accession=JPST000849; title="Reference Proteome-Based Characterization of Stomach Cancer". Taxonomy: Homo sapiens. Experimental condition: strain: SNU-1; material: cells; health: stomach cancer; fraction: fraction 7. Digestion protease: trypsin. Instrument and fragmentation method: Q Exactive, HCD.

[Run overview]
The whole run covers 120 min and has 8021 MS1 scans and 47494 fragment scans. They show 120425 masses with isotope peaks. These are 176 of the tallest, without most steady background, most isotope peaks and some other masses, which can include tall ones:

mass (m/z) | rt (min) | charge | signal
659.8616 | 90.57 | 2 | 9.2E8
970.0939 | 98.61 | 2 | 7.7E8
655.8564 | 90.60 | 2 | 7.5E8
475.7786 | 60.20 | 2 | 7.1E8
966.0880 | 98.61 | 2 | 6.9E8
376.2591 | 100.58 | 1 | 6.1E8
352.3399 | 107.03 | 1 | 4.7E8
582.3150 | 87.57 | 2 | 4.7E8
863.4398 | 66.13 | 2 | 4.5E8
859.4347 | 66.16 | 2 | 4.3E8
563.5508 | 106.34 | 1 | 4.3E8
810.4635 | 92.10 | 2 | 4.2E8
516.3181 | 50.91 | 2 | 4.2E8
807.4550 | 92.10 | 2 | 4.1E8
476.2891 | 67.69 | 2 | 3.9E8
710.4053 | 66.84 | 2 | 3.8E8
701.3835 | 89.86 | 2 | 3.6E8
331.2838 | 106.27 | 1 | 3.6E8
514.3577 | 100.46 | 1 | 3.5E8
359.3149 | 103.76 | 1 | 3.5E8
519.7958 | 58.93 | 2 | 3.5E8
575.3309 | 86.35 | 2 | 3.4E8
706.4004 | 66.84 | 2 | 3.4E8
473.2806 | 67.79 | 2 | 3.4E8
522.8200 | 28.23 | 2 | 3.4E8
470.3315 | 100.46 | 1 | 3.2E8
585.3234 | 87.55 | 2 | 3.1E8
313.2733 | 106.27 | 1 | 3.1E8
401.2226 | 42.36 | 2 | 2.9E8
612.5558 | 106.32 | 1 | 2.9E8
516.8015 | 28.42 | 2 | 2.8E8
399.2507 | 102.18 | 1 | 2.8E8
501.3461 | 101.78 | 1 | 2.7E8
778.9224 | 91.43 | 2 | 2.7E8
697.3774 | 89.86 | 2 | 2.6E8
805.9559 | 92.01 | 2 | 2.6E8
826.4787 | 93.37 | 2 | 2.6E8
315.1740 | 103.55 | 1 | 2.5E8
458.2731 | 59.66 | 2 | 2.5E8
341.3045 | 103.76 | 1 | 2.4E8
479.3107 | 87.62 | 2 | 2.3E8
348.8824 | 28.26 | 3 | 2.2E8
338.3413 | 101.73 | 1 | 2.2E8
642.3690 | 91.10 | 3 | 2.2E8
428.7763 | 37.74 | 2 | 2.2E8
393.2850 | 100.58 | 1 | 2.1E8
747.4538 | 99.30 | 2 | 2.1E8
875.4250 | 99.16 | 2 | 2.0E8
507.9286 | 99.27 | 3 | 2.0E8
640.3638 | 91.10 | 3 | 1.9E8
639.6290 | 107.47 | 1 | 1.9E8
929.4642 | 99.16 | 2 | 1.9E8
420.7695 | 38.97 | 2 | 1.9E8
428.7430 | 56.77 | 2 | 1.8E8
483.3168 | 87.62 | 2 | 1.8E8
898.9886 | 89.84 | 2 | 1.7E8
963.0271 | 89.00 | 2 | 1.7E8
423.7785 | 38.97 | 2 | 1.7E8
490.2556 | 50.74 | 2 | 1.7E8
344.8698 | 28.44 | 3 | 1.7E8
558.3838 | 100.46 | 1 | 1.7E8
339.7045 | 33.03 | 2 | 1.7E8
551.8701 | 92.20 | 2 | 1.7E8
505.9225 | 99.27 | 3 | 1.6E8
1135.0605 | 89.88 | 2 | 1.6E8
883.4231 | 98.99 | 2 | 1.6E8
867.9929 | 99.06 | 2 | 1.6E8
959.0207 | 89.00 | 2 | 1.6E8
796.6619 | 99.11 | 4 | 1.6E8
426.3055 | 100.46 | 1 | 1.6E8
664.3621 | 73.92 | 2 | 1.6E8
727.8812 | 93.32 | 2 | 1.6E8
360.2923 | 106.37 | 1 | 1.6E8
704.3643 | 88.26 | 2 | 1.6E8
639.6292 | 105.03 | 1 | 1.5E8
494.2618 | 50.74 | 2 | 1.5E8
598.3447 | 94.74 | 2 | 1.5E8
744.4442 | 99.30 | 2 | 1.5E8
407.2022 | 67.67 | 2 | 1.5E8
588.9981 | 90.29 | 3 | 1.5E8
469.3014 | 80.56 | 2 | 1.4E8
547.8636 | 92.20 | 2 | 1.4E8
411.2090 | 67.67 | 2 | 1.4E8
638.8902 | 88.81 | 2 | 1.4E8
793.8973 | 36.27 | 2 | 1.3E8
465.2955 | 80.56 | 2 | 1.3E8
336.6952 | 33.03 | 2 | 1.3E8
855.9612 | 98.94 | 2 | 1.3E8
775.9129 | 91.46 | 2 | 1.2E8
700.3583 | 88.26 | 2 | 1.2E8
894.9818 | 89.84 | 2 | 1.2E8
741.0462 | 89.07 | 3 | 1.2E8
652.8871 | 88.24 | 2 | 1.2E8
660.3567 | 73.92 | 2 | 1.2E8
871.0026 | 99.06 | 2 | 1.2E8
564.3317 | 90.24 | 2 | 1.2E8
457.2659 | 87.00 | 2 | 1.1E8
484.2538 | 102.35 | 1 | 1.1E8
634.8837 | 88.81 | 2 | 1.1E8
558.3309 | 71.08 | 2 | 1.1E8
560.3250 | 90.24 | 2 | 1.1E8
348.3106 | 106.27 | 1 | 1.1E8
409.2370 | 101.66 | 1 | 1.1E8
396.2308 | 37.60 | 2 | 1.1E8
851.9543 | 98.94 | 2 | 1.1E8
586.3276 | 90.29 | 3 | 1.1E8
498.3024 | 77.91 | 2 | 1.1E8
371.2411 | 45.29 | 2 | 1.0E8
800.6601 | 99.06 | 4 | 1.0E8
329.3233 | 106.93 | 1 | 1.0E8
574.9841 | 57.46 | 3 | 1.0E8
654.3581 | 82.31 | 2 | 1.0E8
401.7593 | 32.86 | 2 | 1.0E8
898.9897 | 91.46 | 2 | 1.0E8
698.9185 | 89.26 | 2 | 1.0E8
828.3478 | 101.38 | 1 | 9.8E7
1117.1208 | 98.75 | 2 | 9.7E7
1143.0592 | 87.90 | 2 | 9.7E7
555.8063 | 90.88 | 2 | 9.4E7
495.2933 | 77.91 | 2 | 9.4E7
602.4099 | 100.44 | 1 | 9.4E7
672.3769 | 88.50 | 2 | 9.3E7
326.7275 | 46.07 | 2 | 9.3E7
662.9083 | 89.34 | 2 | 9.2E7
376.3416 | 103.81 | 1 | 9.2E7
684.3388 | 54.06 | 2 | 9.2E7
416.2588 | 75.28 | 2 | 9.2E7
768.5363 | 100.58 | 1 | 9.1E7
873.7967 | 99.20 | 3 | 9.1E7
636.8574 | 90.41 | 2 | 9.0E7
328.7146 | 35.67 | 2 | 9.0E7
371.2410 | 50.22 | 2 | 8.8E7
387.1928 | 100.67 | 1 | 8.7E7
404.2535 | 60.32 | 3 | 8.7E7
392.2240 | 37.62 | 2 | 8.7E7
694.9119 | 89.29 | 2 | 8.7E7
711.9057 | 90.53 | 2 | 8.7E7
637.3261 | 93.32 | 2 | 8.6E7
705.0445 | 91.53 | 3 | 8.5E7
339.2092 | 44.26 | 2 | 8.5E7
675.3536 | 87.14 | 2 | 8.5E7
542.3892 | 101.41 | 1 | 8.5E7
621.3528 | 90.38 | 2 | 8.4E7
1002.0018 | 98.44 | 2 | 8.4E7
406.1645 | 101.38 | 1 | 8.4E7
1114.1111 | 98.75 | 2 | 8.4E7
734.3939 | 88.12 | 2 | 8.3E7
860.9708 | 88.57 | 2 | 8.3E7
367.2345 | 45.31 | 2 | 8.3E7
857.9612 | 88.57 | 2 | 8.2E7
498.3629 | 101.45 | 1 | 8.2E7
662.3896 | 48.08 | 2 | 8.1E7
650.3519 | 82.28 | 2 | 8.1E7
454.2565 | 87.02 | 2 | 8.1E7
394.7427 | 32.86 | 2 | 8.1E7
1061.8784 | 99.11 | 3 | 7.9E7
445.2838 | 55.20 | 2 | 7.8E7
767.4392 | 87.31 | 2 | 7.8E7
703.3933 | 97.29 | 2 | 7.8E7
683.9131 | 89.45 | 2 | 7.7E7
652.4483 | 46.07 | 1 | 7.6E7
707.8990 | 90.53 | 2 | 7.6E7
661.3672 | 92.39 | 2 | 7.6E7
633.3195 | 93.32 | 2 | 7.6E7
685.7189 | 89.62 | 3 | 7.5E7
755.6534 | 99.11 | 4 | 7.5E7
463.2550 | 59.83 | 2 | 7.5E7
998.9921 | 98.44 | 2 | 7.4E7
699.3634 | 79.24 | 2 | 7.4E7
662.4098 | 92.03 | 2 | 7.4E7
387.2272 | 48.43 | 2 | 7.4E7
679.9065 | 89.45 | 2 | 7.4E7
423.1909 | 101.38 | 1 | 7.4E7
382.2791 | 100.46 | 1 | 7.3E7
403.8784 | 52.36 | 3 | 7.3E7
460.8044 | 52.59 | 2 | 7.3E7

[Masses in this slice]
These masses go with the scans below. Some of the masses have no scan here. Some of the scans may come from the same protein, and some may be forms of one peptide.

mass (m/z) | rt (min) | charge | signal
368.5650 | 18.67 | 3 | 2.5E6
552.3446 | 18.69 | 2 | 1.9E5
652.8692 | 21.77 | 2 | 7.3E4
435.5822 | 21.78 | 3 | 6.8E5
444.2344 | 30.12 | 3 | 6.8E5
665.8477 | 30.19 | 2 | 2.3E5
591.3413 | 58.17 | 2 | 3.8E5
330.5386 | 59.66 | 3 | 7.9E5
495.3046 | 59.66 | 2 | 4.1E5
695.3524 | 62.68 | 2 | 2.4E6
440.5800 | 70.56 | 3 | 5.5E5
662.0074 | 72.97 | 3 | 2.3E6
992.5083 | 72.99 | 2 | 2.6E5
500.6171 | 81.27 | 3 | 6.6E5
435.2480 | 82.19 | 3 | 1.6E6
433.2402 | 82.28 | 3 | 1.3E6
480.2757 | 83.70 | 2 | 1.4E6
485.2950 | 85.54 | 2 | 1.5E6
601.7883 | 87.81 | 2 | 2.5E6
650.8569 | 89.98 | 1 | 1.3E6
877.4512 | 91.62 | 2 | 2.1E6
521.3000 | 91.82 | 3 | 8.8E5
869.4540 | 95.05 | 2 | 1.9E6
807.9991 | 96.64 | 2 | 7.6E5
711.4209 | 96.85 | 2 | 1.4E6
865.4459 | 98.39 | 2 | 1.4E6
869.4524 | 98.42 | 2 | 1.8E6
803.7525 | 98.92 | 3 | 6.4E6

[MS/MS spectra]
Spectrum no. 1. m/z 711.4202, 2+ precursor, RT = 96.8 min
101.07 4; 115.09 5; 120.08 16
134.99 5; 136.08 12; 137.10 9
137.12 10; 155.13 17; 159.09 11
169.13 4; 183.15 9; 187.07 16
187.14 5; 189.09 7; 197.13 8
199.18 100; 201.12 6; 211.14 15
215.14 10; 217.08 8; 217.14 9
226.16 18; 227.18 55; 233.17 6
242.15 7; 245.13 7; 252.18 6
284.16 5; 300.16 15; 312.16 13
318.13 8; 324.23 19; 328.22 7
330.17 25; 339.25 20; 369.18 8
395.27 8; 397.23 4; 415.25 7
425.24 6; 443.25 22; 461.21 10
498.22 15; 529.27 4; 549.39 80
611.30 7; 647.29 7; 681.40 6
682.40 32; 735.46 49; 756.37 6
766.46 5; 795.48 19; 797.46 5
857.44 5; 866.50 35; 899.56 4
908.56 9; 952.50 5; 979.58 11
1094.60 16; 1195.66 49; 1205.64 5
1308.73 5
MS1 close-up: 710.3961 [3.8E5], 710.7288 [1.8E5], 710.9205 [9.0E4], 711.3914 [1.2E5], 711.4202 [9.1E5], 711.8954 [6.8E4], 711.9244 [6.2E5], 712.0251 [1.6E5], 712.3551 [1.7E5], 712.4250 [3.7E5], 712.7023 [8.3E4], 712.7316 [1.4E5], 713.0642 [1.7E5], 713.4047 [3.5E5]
ID: ILTDIMWPIIAK[Label:13C(6)15N(2)] (99%)
Fragment annotation: y1-H2O = 137.12, y1 = 155.13, Imm-W = 159.09, PI-CO internal = 183.15, LT-CO internal = 187.14, TD-CO internal = 189.09, LT-H2O internal = 197.13, a2 = 199.18, PI internal = 211.14, LT internal = 215.14, TD internal = 217.08, IM-CO internal = 217.14, y2 = 226.16, b2 = 227.18, IM internal = 245.13, LTD-H2O internal = 312.16, MW internal = 318.13, PII internal = 324.23, b3 = 328.22, LTD internal = 330.17, y3 = 339.25, WPI internal = 397.23, a4 = 415.25, b4-H2O = 425.24, b4 = 443.25, TDIM internal = 461.21, y5 = 549.39, y6 = 735.46, y7 = 866.50, b8-H2O = 952.50, y8 = 979.58, y9 = 1094.60, y10 = 1195.66, y11 = 1308.73

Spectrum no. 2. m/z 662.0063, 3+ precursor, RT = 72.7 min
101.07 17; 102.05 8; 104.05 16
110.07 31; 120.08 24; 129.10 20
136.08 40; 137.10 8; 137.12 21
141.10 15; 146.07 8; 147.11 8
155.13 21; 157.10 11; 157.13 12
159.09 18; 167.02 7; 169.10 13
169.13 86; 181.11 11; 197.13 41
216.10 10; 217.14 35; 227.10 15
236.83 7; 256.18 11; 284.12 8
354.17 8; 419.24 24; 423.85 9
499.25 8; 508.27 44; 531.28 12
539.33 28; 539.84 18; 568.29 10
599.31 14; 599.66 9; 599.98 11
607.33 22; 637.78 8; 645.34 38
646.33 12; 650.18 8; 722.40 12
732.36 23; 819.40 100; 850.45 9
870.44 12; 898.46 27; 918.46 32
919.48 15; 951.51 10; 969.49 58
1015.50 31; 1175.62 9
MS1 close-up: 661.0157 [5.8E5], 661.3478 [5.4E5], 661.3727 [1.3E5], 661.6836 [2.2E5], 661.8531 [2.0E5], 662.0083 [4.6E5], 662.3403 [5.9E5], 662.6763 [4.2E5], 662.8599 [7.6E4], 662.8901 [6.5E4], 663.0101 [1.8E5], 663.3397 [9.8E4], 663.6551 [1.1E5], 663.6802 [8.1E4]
ID: LWAHVYAGAPVSSPEYTK[Label:13C(6)15N(2)] (99%)
Fragment annotation: Imm-E = 102.05, Imm-H = 110.07, Imm-Y = 136.08, y1-H2O = 137.12, AP-CO internal = 141.10, y1 = 155.13, Imm-W = 159.09, AP internal = 169.10, PV-CO internal = 169.13, PV internal = 197.13, PE internal = 227.10, y2 = 256.18, y3 = 419.24, y9-H2O^2 = 499.25, b4 = 508.27, b5 = 607.33, y5 = 645.34, y6 = 732.36, y7 = 819.40, b8 = 898.46, y8 = 918.46, b9 = 969.49, y9 = 1015.50

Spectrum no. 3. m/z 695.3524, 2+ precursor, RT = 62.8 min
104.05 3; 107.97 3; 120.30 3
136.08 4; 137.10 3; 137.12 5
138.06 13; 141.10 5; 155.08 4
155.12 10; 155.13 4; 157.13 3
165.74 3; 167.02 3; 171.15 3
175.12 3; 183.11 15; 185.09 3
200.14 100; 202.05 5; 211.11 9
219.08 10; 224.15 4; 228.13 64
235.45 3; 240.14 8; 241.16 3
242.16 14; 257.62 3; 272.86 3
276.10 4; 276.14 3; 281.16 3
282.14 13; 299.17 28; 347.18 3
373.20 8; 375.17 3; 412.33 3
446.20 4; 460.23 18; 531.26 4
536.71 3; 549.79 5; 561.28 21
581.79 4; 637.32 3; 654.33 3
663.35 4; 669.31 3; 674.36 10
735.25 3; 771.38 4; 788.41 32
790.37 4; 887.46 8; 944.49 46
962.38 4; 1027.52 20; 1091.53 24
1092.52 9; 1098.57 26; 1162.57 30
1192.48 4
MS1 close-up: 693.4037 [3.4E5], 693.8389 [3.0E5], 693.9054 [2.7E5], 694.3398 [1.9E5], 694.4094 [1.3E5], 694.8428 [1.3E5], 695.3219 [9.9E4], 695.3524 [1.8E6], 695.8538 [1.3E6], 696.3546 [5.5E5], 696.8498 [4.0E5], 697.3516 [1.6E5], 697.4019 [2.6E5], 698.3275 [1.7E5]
ID: NLAM[Oxidation]GVNLTSMSK[Label:13C(6)15N(2)] (99%)
Fragment annotation: Imm-M = 104.05, y1-H2O = 137.12, y1 = 155.13, a2 = 200.14, b2-NH3 = 211.11, AM[Oxidation] internal = 219.08, y2-H2O = 224.15, b2 = 228.13, y2 = 242.16, AM[Oxidation]G internal = 276.10, b3-H2O = 281.16, b3-NH3 = 282.14, b3 = 299.17, y3 = 373.20, AM[Oxidation]GV internal = 375.17, b4 = 446.20, y4 = 460.23, y11-CH4SO^2 = 549.79, y5 = 561.28, y11^2 = 581.79, y6 = 674.36, y7-NH3 = 771.38, y7 = 788.41, y8 = 887.46, y9 = 944.49, y10 = 1091.53, y11-CH4SO = 1098.57, y11 = 1162.57

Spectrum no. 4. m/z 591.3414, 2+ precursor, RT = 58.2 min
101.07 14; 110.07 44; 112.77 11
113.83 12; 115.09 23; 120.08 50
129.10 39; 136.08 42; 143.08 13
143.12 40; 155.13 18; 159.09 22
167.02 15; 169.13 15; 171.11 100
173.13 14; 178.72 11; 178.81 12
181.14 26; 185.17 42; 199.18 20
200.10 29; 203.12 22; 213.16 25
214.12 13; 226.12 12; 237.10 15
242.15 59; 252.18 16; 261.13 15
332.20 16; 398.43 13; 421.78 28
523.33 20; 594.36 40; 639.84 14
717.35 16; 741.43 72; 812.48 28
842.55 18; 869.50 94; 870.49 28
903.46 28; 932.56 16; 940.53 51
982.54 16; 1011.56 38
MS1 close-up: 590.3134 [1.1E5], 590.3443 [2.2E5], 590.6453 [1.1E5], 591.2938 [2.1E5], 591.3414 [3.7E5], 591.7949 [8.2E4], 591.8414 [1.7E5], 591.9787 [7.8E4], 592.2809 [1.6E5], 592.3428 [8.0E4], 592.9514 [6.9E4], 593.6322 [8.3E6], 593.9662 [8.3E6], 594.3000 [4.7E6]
ID: VAAAGAFAQTLR[Label:13C(6)] (99%)
Fragment annotation: Imm-Q = 101.07, AA-CO internal = 115.09, Imm-F = 120.08, AA internal = 143.08, a2 = 143.12, b2 = 171.11, y1 = 181.14, AQ internal = 200.10, AAA internal = 214.12, b3 = 242.15, y4 = 523.33, y5 = 594.36, y6 = 741.43, y7 = 812.48, y8 = 869.50, y9 = 940.53, y10 = 1011.56

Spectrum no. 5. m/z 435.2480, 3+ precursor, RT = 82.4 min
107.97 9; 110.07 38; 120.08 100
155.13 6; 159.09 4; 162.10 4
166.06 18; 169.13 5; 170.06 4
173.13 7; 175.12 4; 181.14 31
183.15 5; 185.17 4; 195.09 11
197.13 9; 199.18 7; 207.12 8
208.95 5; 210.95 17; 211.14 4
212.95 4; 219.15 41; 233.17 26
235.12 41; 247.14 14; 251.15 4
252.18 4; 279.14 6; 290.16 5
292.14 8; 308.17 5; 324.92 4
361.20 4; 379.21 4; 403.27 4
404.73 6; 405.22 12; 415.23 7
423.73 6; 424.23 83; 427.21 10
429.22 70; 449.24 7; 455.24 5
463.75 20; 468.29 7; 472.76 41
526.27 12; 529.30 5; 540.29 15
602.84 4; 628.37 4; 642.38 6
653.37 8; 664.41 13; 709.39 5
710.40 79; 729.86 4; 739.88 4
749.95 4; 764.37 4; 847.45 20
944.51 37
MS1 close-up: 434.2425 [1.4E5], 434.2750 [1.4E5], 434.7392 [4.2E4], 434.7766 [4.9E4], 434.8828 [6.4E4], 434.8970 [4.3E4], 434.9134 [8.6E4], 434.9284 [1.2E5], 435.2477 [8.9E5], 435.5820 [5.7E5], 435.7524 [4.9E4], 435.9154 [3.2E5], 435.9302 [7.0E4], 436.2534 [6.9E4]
ID: VFIPHGLIMDR[Label:13C(6)] (99%)
Fragment annotation: Imm-H = 110.07, Imm-F = 120.08, y1 = 181.14, IP-CO internal = 183.15, HG internal = 195.09, PH-CO internal = 207.12, IP internal = 211.14, a2 = 219.15, PH internal = 235.12, b2 = 247.14, y2-NH3 = 279.14, PHG internal = 292.14, HGL internal = 308.17, IPHG internal = 405.22, y7-H2O^2 = 415.23, y7^2 = 424.23, y3 = 427.21, y8-H2O^2 = 463.75, y8^2 = 472.76, y9^2 = 529.30, y4 = 540.29, y10^2 = 602.84, y5 = 653.37, y6 = 710.40, y7 = 847.45, y8 = 944.51

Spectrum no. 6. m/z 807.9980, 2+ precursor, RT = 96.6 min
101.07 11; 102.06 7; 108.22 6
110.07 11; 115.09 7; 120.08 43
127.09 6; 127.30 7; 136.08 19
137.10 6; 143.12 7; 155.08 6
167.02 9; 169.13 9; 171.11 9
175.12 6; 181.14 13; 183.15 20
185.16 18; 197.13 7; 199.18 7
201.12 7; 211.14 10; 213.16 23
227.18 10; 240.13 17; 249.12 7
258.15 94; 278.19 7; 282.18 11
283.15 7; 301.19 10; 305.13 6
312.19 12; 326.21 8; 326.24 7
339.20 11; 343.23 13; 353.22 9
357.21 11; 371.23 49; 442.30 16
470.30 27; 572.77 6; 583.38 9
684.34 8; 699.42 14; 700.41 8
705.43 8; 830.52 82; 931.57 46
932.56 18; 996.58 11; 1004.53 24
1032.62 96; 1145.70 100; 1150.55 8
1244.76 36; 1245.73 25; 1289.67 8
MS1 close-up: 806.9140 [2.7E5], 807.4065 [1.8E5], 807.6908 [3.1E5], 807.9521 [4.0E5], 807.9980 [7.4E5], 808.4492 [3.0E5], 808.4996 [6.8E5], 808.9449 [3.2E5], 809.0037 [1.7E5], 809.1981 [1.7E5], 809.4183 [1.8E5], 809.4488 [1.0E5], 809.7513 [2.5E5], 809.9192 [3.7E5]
ID: SGLLVLTTPLASLAPR[Label:13C(6)] (99%)
Fragment annotation: GL-CO internal = 143.12, GL internal = 171.11, y1 = 181.14, PL-CO internal = 183.15, LV-CO internal = 185.16, LL-CO internal = 199.18, SL internal = 201.12, PL internal = 211.14, LV internal = 213.16, LL internal = 227.18, b3-H2O = 240.13, b3 = 258.15, y2 = 278.19, PLA internal = 282.18, TPL internal = 312.19, LLV internal = 326.24, a4 = 343.23, b4-H2O = 353.22, b4 = 371.23, a5 = 442.30, b5 = 470.30, y8 = 830.52, y9 = 931.57, y10 = 1032.62, y11 = 1145.70, y12 = 1244.76

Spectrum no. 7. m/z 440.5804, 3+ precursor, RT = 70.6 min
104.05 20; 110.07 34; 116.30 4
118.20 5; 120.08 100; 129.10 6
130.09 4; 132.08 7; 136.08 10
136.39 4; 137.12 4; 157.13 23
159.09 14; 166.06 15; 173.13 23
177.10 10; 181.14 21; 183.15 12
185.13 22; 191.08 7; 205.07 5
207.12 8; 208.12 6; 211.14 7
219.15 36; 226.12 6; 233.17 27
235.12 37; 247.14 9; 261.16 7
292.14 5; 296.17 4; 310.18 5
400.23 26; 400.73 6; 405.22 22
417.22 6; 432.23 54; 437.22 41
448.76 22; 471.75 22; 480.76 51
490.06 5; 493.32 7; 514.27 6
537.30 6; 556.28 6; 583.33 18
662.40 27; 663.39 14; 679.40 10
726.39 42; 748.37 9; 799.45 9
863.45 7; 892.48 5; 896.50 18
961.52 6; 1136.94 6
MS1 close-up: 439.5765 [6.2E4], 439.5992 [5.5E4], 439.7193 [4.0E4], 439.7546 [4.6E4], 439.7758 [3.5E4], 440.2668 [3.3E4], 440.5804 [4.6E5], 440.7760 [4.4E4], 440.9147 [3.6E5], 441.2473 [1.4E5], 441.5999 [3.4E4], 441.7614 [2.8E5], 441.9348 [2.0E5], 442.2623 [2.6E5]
Compared with scan 5, the neutral mass is about 16.00 Da heavier. The peaks in common include scan 5's b2 and y1. Moved by the same mass, divided by the ion's charge: scan 5's y4 to 556.28, y6 to 726.39, y7 to 863.45, y7^2 to 432.23, y8^2 to 480.76.
ID: VFIPHGLIM[Oxidation]DR[Label:13C(6)] (99%)
Fragment annotation: Imm-M = 104.05, Imm-H = 110.07, Imm-F = 120.08, y1 = 181.14, IP-CO internal = 183.15, PH-CO internal = 207.12, IP internal = 211.14, a2 = 219.15, FI-CO internal = 233.17, PH internal = 235.12, b2 = 247.14, FI internal = 261.16, y2 = 296.17, y7-CH4SO^2 = 400.23, IPHG internal = 405.22, y7^2 = 432.23, y8-H2O^2 = 471.75, y8^2 = 480.76, y9^2 = 537.30, y4 = 556.28, y6 = 726.39, y7-CH4SO = 799.45, y7 = 863.45, y8-CH4SO = 896.50

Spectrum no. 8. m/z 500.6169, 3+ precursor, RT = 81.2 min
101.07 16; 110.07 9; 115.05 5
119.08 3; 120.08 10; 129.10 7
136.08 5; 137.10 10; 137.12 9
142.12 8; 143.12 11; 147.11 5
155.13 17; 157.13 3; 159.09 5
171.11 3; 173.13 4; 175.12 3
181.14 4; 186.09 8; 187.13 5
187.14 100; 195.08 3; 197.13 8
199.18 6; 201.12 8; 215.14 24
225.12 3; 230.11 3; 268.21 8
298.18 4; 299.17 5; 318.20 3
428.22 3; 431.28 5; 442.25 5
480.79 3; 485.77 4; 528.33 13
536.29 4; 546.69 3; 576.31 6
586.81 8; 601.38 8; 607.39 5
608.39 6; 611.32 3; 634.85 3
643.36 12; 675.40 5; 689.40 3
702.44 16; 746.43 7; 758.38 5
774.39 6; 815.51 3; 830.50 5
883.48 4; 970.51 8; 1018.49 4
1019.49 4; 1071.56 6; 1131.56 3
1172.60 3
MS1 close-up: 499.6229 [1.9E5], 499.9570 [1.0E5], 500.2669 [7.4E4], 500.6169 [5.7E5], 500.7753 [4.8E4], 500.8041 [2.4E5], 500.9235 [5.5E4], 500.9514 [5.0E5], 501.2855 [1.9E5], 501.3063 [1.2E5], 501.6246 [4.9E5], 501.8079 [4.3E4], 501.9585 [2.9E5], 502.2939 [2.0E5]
ID: TILTTSHAFPYIK[Label:13C(6)15N(2)] (99%)
Fragment annotation: Imm-H = 110.07, Imm-F = 120.08, Imm-Y = 136.08, y1-H2O = 137.12, y1 = 155.13, a2 = 187.14, b2-H2O = 197.13, b2 = 215.14, y2 = 268.21, y3 = 431.28, y7^2 = 442.25, y8^2 = 485.77, y4 = 528.33, y9^2 = 536.29, y10^2 = 586.81, y11-NH3^2 = 634.85, y11^2 = 643.36, y5 = 675.40, y6 = 746.43, y7 = 883.48, y8 = 970.51, y9 = 1071.56

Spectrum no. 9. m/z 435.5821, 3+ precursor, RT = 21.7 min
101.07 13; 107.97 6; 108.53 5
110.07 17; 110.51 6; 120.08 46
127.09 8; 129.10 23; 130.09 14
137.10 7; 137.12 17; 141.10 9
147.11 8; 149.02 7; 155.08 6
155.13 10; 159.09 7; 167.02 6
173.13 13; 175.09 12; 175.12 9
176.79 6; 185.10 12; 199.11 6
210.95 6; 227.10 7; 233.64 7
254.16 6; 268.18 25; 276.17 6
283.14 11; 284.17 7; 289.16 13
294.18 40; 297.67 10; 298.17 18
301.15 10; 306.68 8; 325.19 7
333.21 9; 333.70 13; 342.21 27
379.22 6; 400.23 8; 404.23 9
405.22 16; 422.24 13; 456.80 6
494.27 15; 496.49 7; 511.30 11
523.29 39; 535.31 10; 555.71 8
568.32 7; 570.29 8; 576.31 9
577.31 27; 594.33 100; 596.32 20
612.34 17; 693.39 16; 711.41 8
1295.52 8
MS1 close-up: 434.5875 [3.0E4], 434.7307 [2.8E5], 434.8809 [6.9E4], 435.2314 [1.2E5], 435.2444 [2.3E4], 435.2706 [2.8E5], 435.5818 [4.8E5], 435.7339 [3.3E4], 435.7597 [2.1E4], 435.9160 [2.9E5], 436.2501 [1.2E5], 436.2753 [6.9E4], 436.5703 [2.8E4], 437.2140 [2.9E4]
ID: KRPETVATQFK (99%)
Fragment annotation: Imm-Q = 101.07, Imm-F = 120.08, y1-H2O = 129.10, y1-NH3 = 130.09, y1 = 147.11, PE-CO internal = 199.11, PE internal = 227.10, RP internal = 254.16, b2-NH3 = 268.18, y2-H2O = 276.17, ATQ-H2O internal = 283.14, y2 = 294.18, y5^2 = 297.67, b5-NH3^2 = 298.17, ATQ internal = 301.15, b5^2 = 306.68, y3-H2O = 404.23, y3-NH3 = 405.22, y3 = 422.24, b4-NH3 = 494.27, b4 = 511.30, y4 = 523.29, y5-H2O = 576.31, y5-NH3 = 577.31, y5 = 594.33, b5 = 612.34, y6 = 693.39, b6 = 711.41

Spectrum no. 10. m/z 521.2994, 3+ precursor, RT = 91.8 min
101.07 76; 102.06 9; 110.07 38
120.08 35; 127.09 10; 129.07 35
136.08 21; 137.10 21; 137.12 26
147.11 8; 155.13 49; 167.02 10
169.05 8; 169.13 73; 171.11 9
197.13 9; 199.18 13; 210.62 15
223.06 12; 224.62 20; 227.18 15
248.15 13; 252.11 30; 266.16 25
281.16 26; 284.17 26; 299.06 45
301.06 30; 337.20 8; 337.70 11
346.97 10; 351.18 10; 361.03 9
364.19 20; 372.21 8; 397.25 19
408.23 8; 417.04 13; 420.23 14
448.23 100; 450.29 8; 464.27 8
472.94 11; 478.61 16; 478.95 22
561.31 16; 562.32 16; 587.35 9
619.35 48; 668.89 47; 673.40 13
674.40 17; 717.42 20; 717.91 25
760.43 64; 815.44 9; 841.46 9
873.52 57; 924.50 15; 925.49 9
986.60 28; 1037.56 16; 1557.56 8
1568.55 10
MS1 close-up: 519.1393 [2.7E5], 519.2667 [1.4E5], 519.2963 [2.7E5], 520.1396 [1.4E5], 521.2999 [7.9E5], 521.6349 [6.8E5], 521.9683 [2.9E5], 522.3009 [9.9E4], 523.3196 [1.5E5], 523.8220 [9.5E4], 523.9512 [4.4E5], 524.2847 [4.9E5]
ID: GAPVGGHILSYLLEK[Label:13C(6)15N(2)] (99%)
Fragment annotation: a2 = 101.07, Imm-E = 102.06, Imm-H = 110.07, b2 = 129.07, Imm-Y = 136.08, y1-H2O = 137.12, y1 = 155.13, PV-CO internal = 169.13, PV internal = 197.13, IL-CO internal = 199.18, IL internal = 227.18, GGH internal = 252.11, y2-H2O = 266.16, y2 = 284.17, VGGH internal = 351.18, LSY internal = 364.19, y3 = 397.25, PVGGH internal = 448.23, y13^3 = 478.61, y13^3 M+1 = 478.95, PVGGHI internal = 561.31, y11^2 = 619.35, y12^2 = 668.89, y5 = 673.40, y13^2 = 717.42, y13^2 M+1 = 717.91, y6 = 760.43, y7 = 873.52, y8 = 986.60

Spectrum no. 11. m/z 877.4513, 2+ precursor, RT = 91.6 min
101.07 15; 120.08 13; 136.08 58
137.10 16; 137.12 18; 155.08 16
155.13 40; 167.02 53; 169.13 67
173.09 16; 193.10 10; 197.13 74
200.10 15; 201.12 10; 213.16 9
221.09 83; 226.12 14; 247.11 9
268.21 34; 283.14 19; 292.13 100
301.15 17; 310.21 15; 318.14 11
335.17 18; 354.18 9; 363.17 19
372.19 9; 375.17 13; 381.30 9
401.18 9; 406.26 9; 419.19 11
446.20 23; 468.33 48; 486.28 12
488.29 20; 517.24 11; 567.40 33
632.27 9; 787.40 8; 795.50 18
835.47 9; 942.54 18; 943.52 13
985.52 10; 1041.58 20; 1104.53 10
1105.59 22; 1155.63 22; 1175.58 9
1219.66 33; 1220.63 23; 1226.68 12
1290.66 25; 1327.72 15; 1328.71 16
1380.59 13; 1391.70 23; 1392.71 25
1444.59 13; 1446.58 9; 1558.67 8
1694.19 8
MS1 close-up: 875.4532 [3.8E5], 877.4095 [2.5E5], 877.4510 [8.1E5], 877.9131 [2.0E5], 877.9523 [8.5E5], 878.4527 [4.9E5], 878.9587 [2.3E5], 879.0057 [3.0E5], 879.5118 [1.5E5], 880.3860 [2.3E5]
ID: YGAATANYM[Oxidation]EVVSLLK[Label:13C(6)15N(2)] (99%)
Fragment annotation: Imm-Y = 136.08, y1-H2O = 137.12, AT-H2O internal = 155.08, y1 = 155.13, AT internal = 173.09, a2 = 193.10, GAA internal = 200.10, SL internal = 201.12, b2 = 221.09, y2 = 268.21, b3 = 292.13, GAAT internal = 301.15, a4 = 335.17, b4 = 363.17, y3 = 381.30, b5-H2O = 446.20, y4 = 468.33, b6-H2O = 517.24, y5 = 567.40, b7-NH3 = 632.27, y15-NH3^2 = 787.40, y7 = 795.50, y8 = 942.54, y9 = 1105.59, y10 = 1219.66, y11-CH4SO = 1226.68

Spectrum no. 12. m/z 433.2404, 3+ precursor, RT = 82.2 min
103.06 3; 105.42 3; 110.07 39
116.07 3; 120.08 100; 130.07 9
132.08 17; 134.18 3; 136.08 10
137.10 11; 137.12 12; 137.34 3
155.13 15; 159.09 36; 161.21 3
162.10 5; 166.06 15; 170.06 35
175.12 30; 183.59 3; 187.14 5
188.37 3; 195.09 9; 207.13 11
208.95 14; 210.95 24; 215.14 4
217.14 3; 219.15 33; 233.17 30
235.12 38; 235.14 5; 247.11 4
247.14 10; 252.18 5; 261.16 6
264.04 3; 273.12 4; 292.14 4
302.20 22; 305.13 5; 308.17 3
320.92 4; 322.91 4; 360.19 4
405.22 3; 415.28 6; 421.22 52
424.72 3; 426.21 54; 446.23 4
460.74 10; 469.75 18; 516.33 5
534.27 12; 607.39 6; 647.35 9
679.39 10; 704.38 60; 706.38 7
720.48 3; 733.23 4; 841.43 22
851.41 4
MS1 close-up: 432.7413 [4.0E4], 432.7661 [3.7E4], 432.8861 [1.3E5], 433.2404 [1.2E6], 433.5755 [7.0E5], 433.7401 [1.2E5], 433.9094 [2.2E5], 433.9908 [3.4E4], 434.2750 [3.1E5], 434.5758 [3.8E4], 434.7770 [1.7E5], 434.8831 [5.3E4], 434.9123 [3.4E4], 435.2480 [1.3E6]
Against scan 5, the neutral mass is about 6.02 Da lighter. Shared peaks include scan 5's b2. Shifted by that mass: that scan's y1 to 175.12, y4 to 534.27, y5 to 647.35, y6 to 704.38, y7 to 841.43.
ID: VFIPHGLIMDR (99%)
Fragment annotation: Imm-H = 110.07, Imm-F = 120.08, y1 = 175.12, HG internal = 195.09, PH-CO internal = 207.13, a2 = 219.15, FI-CO internal = 233.17, PH internal = 235.12, b2 = 247.14, FI internal = 261.16, y2-NH3 = 273.12, HGL internal = 308.17, y7^2 = 421.22, y8-H2O^2 = 460.74, y8^2 = 469.75, y4 = 534.27, y5 = 647.35, y6 = 704.38, y7 = 841.43

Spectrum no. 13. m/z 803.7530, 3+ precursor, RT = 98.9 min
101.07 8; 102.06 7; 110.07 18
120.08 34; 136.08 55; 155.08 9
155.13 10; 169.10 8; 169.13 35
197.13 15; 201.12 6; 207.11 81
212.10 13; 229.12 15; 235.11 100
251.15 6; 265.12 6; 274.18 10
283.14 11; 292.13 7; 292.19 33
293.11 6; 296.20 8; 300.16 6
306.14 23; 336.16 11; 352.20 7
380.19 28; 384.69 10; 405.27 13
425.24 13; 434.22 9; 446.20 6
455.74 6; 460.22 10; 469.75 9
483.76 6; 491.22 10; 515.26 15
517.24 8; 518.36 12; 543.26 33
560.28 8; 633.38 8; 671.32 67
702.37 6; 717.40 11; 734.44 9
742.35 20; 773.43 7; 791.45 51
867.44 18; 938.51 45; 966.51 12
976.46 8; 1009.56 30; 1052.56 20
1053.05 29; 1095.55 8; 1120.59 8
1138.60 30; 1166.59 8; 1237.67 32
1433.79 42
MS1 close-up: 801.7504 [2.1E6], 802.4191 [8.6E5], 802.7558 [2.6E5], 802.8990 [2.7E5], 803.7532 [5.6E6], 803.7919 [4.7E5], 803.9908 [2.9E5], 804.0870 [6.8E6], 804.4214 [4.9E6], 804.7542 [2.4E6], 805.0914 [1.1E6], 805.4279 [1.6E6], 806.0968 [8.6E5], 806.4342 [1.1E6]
ID: AYAPGGPAYQPVVEAFGTDILHK[Label:13C(6)15N(2)] (99%)
Fragment annotation: Imm-Q = 101.07, Imm-E = 102.06, Imm-H = 110.07, Imm-F = 120.08, Imm-Y = 136.08, PG internal = 155.08, y1 = 155.13, AP internal = 169.10, PV-CO internal = 169.13, PV internal = 197.13, VE-CO internal = 201.12, a2 = 207.11, PGG internal = 212.10, VE internal = 229.12, b2 = 235.11, LH internal = 251.15, y2-H2O = 274.18, APGG internal = 283.14, y2 = 292.19, PVV internal = 296.20, VEA internal = 300.16, b3 = 306.14, PGGPA internal = 380.19, y3 = 405.27, PVVE internal = 425.24, b5 = 460.22, b6 = 517.24, y4 = 518.36, PGGPAY internal = 543.26, y5 = 633.38, y13^2 = 717.40, y6 = 734.44, y7-H2O = 773.43, y7 = 791.45, y8 = 938.51, y18-H2O^2 = 966.51, b10 = 976.46, y9 = 1009.56, y20^2 = 1052.56, y20^2 M+1 = 1053.05, y10-H2O = 1120.59, y10 = 1138.60, y11 = 1237.67, y13 = 1433.79

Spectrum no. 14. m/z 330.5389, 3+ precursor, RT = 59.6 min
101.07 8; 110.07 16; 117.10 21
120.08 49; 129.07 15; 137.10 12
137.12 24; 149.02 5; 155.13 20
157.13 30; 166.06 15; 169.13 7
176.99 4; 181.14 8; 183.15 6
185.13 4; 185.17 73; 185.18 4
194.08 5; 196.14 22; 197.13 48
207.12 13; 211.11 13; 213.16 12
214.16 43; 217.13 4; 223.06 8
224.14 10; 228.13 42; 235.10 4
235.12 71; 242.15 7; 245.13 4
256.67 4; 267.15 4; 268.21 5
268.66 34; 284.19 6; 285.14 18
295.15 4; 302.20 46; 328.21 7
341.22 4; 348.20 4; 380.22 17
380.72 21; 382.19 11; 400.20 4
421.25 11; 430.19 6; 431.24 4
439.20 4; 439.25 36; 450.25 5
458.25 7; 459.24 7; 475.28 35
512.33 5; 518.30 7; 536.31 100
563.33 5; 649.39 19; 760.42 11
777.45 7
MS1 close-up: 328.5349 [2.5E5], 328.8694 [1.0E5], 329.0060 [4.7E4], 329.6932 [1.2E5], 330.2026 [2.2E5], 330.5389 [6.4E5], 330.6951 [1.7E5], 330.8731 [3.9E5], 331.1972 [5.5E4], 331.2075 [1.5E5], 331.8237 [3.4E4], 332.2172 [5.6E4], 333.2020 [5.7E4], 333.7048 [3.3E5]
ID: LVQIPHFK[Label:13C(6)15N(2)] (99%)
Fragment annotation: Imm-Q = 101.07, Imm-H = 110.07, Imm-F = 120.08, y1-H2O = 137.12, y1 = 155.13, a2 = 185.17, PH-CO internal = 207.12, b2 = 213.16, QI-CO internal = 214.16, y5^3 = 217.13, VQ internal = 228.13, PH internal = 235.12, QI internal = 242.15, y4^2 = 268.66, y2-H2O = 284.19, HF internal = 285.14, y2 = 302.20, b3 = 341.22, IPH internal = 348.20, y6-NH3^2 = 380.72, PHF internal = 382.19, y3-H2O = 421.25, y3 = 439.25, y4-H2O = 518.30, y4 = 536.31, y5 = 649.39, y6-NH3 = 760.42, y6 = 777.45

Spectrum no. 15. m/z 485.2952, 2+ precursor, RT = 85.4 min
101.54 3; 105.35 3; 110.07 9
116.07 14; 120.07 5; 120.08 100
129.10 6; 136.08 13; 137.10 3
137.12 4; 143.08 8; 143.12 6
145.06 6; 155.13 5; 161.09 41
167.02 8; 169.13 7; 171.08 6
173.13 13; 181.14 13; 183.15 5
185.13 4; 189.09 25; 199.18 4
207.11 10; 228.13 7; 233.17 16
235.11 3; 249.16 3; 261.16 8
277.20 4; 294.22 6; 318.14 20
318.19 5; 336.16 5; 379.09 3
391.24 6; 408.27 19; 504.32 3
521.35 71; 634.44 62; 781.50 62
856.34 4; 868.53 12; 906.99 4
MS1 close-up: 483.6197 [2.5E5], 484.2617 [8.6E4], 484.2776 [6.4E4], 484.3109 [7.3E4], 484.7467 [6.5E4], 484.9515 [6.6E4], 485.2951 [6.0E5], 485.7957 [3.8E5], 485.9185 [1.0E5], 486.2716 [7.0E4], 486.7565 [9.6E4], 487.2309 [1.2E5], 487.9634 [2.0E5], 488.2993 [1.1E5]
ID: TSFLLNLR[Label:13C(6)] (99%)
Fragment annotation: Imm-F = 120.08, a2 = 161.09, b2-H2O = 171.08, y1 = 181.14, b2 = 189.09, SF-CO internal = 207.11, LN internal = 228.13, FL-CO internal = 233.17, SF internal = 235.11, FL internal = 261.16, y2-NH3 = 277.20, y2 = 294.22, b3-H2O = 318.14, b3 = 336.16, y3-NH3 = 391.24, y3 = 408.27, y4-NH3 = 504.32, y4 = 521.35, y5 = 634.44, y6 = 781.50, y7 = 868.53

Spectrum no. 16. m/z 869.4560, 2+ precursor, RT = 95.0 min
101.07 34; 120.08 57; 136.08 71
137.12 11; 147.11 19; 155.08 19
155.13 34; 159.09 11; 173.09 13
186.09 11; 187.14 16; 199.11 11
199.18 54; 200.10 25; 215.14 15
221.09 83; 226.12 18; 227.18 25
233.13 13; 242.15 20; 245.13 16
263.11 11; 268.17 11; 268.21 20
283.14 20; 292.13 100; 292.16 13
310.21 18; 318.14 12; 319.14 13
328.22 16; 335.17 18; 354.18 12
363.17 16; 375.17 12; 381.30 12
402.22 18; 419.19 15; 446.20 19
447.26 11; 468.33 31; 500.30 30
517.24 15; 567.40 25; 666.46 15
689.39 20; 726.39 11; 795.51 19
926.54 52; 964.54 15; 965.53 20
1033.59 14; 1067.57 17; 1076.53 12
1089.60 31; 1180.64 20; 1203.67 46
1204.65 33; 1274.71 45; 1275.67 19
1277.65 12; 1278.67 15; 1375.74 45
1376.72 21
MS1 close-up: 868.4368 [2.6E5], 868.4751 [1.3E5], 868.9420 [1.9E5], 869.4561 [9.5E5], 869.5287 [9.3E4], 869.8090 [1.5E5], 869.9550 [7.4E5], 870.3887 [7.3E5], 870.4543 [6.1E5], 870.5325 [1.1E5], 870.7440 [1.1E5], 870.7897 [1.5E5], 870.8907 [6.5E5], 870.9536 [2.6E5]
Against scan 11, the neutral mass is about 15.99 Da lighter. Shared peaks include that scan's b3, b4, y1, y2, y3, y4, y5 and y7. Shifted by that mass: scan 11's y8 to 926.54, y9 to 1089.60.
ID: YGAATANYMEVVSLLK[Label:13C(6)15N(2)] (99%)
Fragment annotation: Imm-Y = 136.08, y1-H2O = 137.12, AT-H2O internal = 155.08, y1 = 155.13, AT internal = 173.09, AN internal = 186.09, LL-CO internal = 199.18, GAA internal = 200.10, b2 = 221.09, LL internal = 227.18, y2 = 268.21, b3 = 292.13, a4 = 335.17, b4 = 363.17, y3 = 381.30, b5-H2O = 446.20, y4 = 468.33, b6-H2O = 517.24, y5 = 567.40, y6 = 666.46, y7 = 795.51, y8 = 926.54, y9 = 1089.60, y11 = 1274.71, y12 = 1375.74

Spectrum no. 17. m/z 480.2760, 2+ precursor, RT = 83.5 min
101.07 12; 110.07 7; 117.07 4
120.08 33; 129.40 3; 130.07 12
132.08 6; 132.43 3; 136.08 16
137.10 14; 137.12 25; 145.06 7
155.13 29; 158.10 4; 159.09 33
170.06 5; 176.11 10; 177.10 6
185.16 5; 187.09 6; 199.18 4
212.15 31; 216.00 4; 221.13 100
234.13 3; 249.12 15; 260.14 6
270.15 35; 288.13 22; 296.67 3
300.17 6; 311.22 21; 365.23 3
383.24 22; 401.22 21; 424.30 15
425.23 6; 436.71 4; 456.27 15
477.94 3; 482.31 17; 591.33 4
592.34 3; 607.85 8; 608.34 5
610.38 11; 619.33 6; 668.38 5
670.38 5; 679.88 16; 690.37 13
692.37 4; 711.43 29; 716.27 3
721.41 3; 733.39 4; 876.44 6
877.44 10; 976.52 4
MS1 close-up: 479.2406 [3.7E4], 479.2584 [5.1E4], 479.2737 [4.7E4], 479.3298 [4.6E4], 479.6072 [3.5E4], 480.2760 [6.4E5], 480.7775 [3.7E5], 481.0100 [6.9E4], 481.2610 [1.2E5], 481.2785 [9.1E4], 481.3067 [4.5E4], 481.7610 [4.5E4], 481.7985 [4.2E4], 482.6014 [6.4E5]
ID: TFTWLVGK[Label:13C(6)15N(2)] (99%)
Fragment annotation: Imm-F = 120.08, y1-H2O = 137.12, y1 = 155.13, Imm-W = 159.09, y2 = 212.15, a2 = 221.13, b2 = 249.12, TW-CO internal = 260.14, TW internal = 288.13, WL internal = 300.17, y3 = 311.22, TWL internal = 401.22, y4 = 424.30, y5 = 610.38, y6 = 711.43

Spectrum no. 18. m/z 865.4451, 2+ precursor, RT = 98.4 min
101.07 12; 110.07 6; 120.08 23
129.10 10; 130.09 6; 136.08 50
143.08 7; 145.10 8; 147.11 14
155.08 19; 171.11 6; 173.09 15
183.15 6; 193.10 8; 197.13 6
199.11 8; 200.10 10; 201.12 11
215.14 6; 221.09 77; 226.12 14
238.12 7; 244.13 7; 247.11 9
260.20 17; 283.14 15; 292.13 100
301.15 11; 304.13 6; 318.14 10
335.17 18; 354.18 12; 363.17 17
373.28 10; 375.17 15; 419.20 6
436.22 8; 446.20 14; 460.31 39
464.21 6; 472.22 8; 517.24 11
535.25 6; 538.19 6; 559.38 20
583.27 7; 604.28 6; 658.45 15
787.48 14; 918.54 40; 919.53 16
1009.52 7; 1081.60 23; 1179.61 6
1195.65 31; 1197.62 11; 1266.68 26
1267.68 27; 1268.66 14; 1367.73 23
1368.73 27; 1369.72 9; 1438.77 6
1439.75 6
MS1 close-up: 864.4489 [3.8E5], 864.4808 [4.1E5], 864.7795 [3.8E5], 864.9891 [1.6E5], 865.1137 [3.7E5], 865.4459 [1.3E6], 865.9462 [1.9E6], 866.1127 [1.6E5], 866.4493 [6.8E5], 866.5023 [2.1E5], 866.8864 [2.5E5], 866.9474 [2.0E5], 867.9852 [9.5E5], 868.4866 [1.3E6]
Against scan 16, the neutral mass is about 8.02 Da lighter. Recurring here: scan 16's b2, b3 and b4. Shifted by that mass: scan 16's y2 to 260.20, y3 to 373.28, y4 to 460.31, y5 to 559.38, y6 to 658.45.
ID: YGAATANYMEVVSLLK (99%)
Fragment annotation: y1-H2O = 129.10, y1-NH3 = 130.09, Imm-Y = 136.08, AA internal = 143.08, AT-CO internal = 145.10, y1 = 147.11, AT-H2O internal = 155.08, AT internal = 173.09, a2 = 193.10, GAA internal = 200.10, SL internal = 201.12, b2 = 221.09, AAT-H2O internal = 226.12, AAT internal = 244.13, y2 = 260.20, b3 = 292.13, GAAT internal = 301.15, a4 = 335.17, b4 = 363.17, y3 = 373.28, a5 = 436.22, b5-H2O = 446.20, y4 = 460.31, b5 = 464.21, b6-H2O = 517.24, b6 = 535.25, NYME internal = 538.19, y5 = 559.38, y6 = 658.45, y7 = 787.48, y8 = 918.54, y9 = 1081.60, y10 = 1195.65, y11 = 1266.68, y11 M+1 = 1267.68, y12 = 1367.73, y12 M+1 = 1368.73, y13 = 1438.77

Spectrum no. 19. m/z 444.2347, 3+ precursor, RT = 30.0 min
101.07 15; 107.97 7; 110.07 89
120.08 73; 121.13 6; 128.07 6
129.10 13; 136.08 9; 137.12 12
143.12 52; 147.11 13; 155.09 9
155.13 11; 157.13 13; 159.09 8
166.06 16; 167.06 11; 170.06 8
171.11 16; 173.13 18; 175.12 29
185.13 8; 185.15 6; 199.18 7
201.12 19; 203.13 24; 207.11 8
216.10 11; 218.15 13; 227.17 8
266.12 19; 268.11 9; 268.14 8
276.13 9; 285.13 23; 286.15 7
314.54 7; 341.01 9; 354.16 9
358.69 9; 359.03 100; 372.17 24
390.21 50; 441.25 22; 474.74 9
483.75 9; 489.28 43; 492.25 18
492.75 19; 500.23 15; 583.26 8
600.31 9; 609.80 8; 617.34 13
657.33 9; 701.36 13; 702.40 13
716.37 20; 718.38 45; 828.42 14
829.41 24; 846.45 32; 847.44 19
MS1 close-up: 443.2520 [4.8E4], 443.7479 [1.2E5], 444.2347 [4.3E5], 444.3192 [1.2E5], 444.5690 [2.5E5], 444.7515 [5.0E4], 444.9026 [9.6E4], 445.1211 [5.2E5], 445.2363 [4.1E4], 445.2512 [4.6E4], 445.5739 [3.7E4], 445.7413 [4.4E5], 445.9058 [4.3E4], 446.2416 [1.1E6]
ID: LSFHQTQVSQR (99%)
Fragment annotation: Imm-Q = 101.07, Imm-H = 110.07, Imm-F = 120.08, a2 = 173.13, y1 = 175.12, b2 = 201.12, SQ internal = 216.10, HQ internal = 266.12, FH internal = 285.13, y2-NH3 = 286.15, SFH-H2O internal = 354.16, SFH internal = 372.17, y3 = 390.21, y8-NH3^2 = 483.75, y4 = 489.28, y8^2 = 492.25, y8^2 M+1 = 492.75, SFHQ internal = 500.23, y5-NH3 = 600.31, y5 = 617.34, y6-NH3 = 701.36, y6 = 718.38, y7-H2O = 828.42, y7-NH3 = 829.41, y7 = 846.45

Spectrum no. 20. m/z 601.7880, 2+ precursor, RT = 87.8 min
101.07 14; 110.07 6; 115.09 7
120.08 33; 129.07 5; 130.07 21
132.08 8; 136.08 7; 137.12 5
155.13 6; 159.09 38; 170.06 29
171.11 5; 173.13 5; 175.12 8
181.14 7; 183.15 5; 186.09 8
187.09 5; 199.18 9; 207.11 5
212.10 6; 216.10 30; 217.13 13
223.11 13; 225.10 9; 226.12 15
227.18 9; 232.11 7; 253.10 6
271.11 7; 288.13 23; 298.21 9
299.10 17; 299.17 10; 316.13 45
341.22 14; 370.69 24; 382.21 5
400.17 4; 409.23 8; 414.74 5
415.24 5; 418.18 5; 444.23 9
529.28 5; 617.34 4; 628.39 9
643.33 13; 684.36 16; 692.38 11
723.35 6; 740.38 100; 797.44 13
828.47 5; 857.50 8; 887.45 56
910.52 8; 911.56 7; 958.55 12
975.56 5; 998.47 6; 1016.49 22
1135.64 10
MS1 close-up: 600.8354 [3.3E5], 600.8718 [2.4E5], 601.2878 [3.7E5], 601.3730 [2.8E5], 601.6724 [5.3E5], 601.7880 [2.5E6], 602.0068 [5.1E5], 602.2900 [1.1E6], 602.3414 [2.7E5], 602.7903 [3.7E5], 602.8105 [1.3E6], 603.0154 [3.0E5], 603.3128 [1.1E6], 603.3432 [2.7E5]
ID: WEFPNFNSR[Label:13C(6)] (99%)
Fragment annotation: Imm-F = 120.08, Imm-W = 159.09, y1 = 181.14, PN internal = 212.10, a2 = 288.13, b2 = 316.13, y6^2 = 370.69, y3 = 382.21, y7^2 = 444.23, y4 = 529.28, y5 = 643.33, y6-NH3 = 723.35, y6 = 740.38, y7 = 887.45, y8-H2O = 998.47, y8 = 1016.49

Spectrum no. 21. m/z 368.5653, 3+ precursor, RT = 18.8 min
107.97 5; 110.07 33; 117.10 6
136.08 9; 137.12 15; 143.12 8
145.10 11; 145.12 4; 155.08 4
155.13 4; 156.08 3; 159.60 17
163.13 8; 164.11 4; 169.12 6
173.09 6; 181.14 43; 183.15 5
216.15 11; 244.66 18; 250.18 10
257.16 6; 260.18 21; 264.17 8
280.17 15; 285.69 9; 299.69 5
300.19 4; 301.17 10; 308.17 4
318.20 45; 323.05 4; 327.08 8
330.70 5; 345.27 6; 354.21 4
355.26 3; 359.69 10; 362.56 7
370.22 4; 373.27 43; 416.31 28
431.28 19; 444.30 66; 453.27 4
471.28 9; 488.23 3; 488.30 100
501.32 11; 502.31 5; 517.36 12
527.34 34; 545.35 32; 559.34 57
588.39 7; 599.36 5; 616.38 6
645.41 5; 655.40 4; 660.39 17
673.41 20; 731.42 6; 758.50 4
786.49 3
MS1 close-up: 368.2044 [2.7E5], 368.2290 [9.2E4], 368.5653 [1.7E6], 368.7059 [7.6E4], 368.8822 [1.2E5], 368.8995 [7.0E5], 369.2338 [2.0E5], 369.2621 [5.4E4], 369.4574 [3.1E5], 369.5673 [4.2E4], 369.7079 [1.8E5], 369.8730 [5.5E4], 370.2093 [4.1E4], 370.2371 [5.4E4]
ID: R[Label:13C(6)]PIATAGLHR[Label:13C(6)] (99%)
Fragment annotation: Imm-H = 110.07, AT-CO internal = 145.10, AT-H2O internal = 155.08, y2^2 = 159.60, y1-H2O = 163.13, y1-NH3 = 164.11, AT internal = 173.09, y1 = 181.14, y3^2 = 216.15, y4^2 = 244.66, b2 = 260.18, b5-H2O^2 = 264.17, y5^2 = 280.17, b6-H2O^2 = 299.69, b6-NH3^2 = 300.19, y2-NH3 = 301.17, GLH internal = 308.17, y2 = 318.20, y6^2 = 330.70, a3 = 345.27, b3-H2O = 355.26, precursor-H2O^3 = 362.56, b3 = 373.27, a4 = 416.31, y3 = 431.28, b4 = 444.30, y9^2 = 471.28, y4 = 488.30, a5 = 517.36, b5-H2O = 527.34, b5 = 545.35, y5 = 559.34, a6 = 588.39, b6-NH3 = 599.36, b6 = 616.38, b7-H2O = 655.40, y6 = 660.39, b7 = 673.41, y7 = 731.42, a8 = 758.50, b8 = 786.49

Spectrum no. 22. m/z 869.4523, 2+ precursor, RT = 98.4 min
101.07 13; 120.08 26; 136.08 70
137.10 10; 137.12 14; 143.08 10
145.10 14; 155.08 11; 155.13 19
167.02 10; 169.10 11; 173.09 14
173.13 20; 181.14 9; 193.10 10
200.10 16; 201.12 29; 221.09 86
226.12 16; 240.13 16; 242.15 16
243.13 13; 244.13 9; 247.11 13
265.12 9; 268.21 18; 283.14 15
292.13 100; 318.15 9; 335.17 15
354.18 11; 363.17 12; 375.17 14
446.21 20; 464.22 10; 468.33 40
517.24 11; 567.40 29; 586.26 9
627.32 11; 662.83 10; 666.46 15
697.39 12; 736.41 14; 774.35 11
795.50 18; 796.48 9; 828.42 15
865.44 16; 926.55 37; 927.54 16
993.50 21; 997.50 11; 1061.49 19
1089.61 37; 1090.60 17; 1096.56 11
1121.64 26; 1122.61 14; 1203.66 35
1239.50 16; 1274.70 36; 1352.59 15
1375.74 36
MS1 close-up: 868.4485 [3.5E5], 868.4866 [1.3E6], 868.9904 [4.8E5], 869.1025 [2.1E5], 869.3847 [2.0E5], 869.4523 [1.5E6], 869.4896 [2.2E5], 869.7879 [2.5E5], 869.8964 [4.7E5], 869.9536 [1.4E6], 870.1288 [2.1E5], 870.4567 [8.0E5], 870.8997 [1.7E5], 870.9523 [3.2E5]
The same precursor as scan 16, but 3 min later. Shared peaks include scan 16's y4, y5, y6, y7, y8, y9, y11 and y12.
ID: YGAATANYMEVVSLLK[Label:13C(6)15N(2)] (99%)
Fragment annotation: Imm-Y = 136.08, y1-H2O = 137.12, AA internal = 143.08, AT-CO internal = 145.10, AT-H2O internal = 155.08, y1 = 155.13, AT internal = 173.09, SL-CO internal = 173.13, a2 = 193.10, GAA internal = 200.10, SL internal = 201.12, b2 = 221.09, AAT-H2O internal = 226.12, AAT internal = 244.13, y2 = 268.21, b3 = 292.13, a4 = 335.17, b4 = 363.17, b5-H2O = 446.21, b5 = 464.22, y4 = 468.33, b6-H2O = 517.24, y5 = 567.40, y6 = 666.46, y7 = 795.50, y8 = 926.55, y9 = 1089.61, y10 = 1203.66, y11 = 1274.70, y12 = 1375.74

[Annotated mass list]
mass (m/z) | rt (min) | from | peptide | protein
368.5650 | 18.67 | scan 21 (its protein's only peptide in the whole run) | R[Label:13C(6)]PIATAGLHR[Label:13C(6)] | NDUFC2 (or a close relative) (rests on one peptide)
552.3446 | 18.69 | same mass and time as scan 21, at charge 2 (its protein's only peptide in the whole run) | R[Label:13C(6)]PIATAGLHR[Label:13C(6)] | NDUFC2 (or a close relative) (rests on one peptide)
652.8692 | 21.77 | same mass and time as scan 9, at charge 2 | KRPETVATQFK | MYO1C
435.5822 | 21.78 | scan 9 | KRPETVATQFK | MYO1C
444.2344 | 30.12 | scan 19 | LSFHQTQVSQR | TBRG4
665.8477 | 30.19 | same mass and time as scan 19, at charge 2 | LSFHQTQVSQR | TBRG4
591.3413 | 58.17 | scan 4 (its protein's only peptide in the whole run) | VAAAGAFAQTLR[Label:13C(6)] | RFX1 (rests on one peptide)
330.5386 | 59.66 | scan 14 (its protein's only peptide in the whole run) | LVQIPHFK[Label:13C(6)15N(2)] | ZPR1 (rests on one peptide)
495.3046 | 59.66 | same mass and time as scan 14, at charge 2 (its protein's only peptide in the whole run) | LVQIPHFK[Label:13C(6)15N(2)] | ZPR1 (rests on one peptide)
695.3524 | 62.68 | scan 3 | NLAM[Oxidation]GVNLTSMSK[Label:13C(6)15N(2)] | PCNA
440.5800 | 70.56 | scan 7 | VFIPHGLIM[Oxidation]DR[Label:13C(6)] | HPRT1
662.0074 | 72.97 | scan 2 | LWAHVYAGAPVSSPEYTK[Label:13C(6)15N(2)] | UBE2K
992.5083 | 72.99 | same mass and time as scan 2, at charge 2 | LWAHVYAGAPVSSPEYTK[Label:13C(6)15N(2)] | UBE2K
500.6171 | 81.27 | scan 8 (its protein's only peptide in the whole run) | TILTTSHAFPYIK[Label:13C(6)15N(2)] | DOCK7 (rests on one peptide)
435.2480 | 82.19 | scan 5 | VFIPHGLIMDR[Label:13C(6)] | HPRT1
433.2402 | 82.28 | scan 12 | VFIPHGLIMDR | HPRT1
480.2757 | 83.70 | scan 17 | TFTWLVGK[Label:13C(6)15N(2)] | MYO1C
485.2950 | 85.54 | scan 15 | TSFLLNLR[Label:13C(6)] | MYO1C
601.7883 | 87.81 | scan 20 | WEFPNFNSR[Label:13C(6)] | TBRG4
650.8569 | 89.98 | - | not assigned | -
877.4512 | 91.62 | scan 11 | YGAATANYM[Oxidation]EVVSLLK[Label:13C(6)15N(2)] | GPD2
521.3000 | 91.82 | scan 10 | GAPVGGHILSYLLEK[Label:13C(6)15N(2)] | MYO1C
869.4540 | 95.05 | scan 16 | YGAATANYMEVVSLLK[Label:13C(6)15N(2)] | GPD2
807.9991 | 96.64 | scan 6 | SGLLVLTTPLASLAPR[Label:13C(6)] | COASY
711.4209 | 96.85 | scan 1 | ILTDIMWPIIAK[Label:13C(6)15N(2)] | COASY
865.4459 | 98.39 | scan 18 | YGAATANYMEVVSLLK | GPD2
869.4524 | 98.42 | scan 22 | YGAATANYMEVVSLLK[Label:13C(6)15N(2)] | GPD2
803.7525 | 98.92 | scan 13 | AYAPGGPAYQPVVEAFGTDILHK[Label:13C(6)15N(2)] | COASY

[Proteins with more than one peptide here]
- Scans 1, 6 and 13: 3 peptides of Bifunctional coenzyme A synthase (COASY, Q13057). These scans cover residues 6-21, 395-417 and 439-450 of its 564 residues.
- Scans 9, 10, 15 and 17: 4 peptides of Unconventional myosin-Ic (MYO1C, O00159). These scans cover residues 210-224, 389-396, 595-605 and 814-821 of its 1063 residues.
- Scans 19 and 20: 2 peptides of FAST kinase domain-containing protein 4 (TBRG4, Q969Z0). These scans cover residues 305-315 and 566-574 of its 631 residues.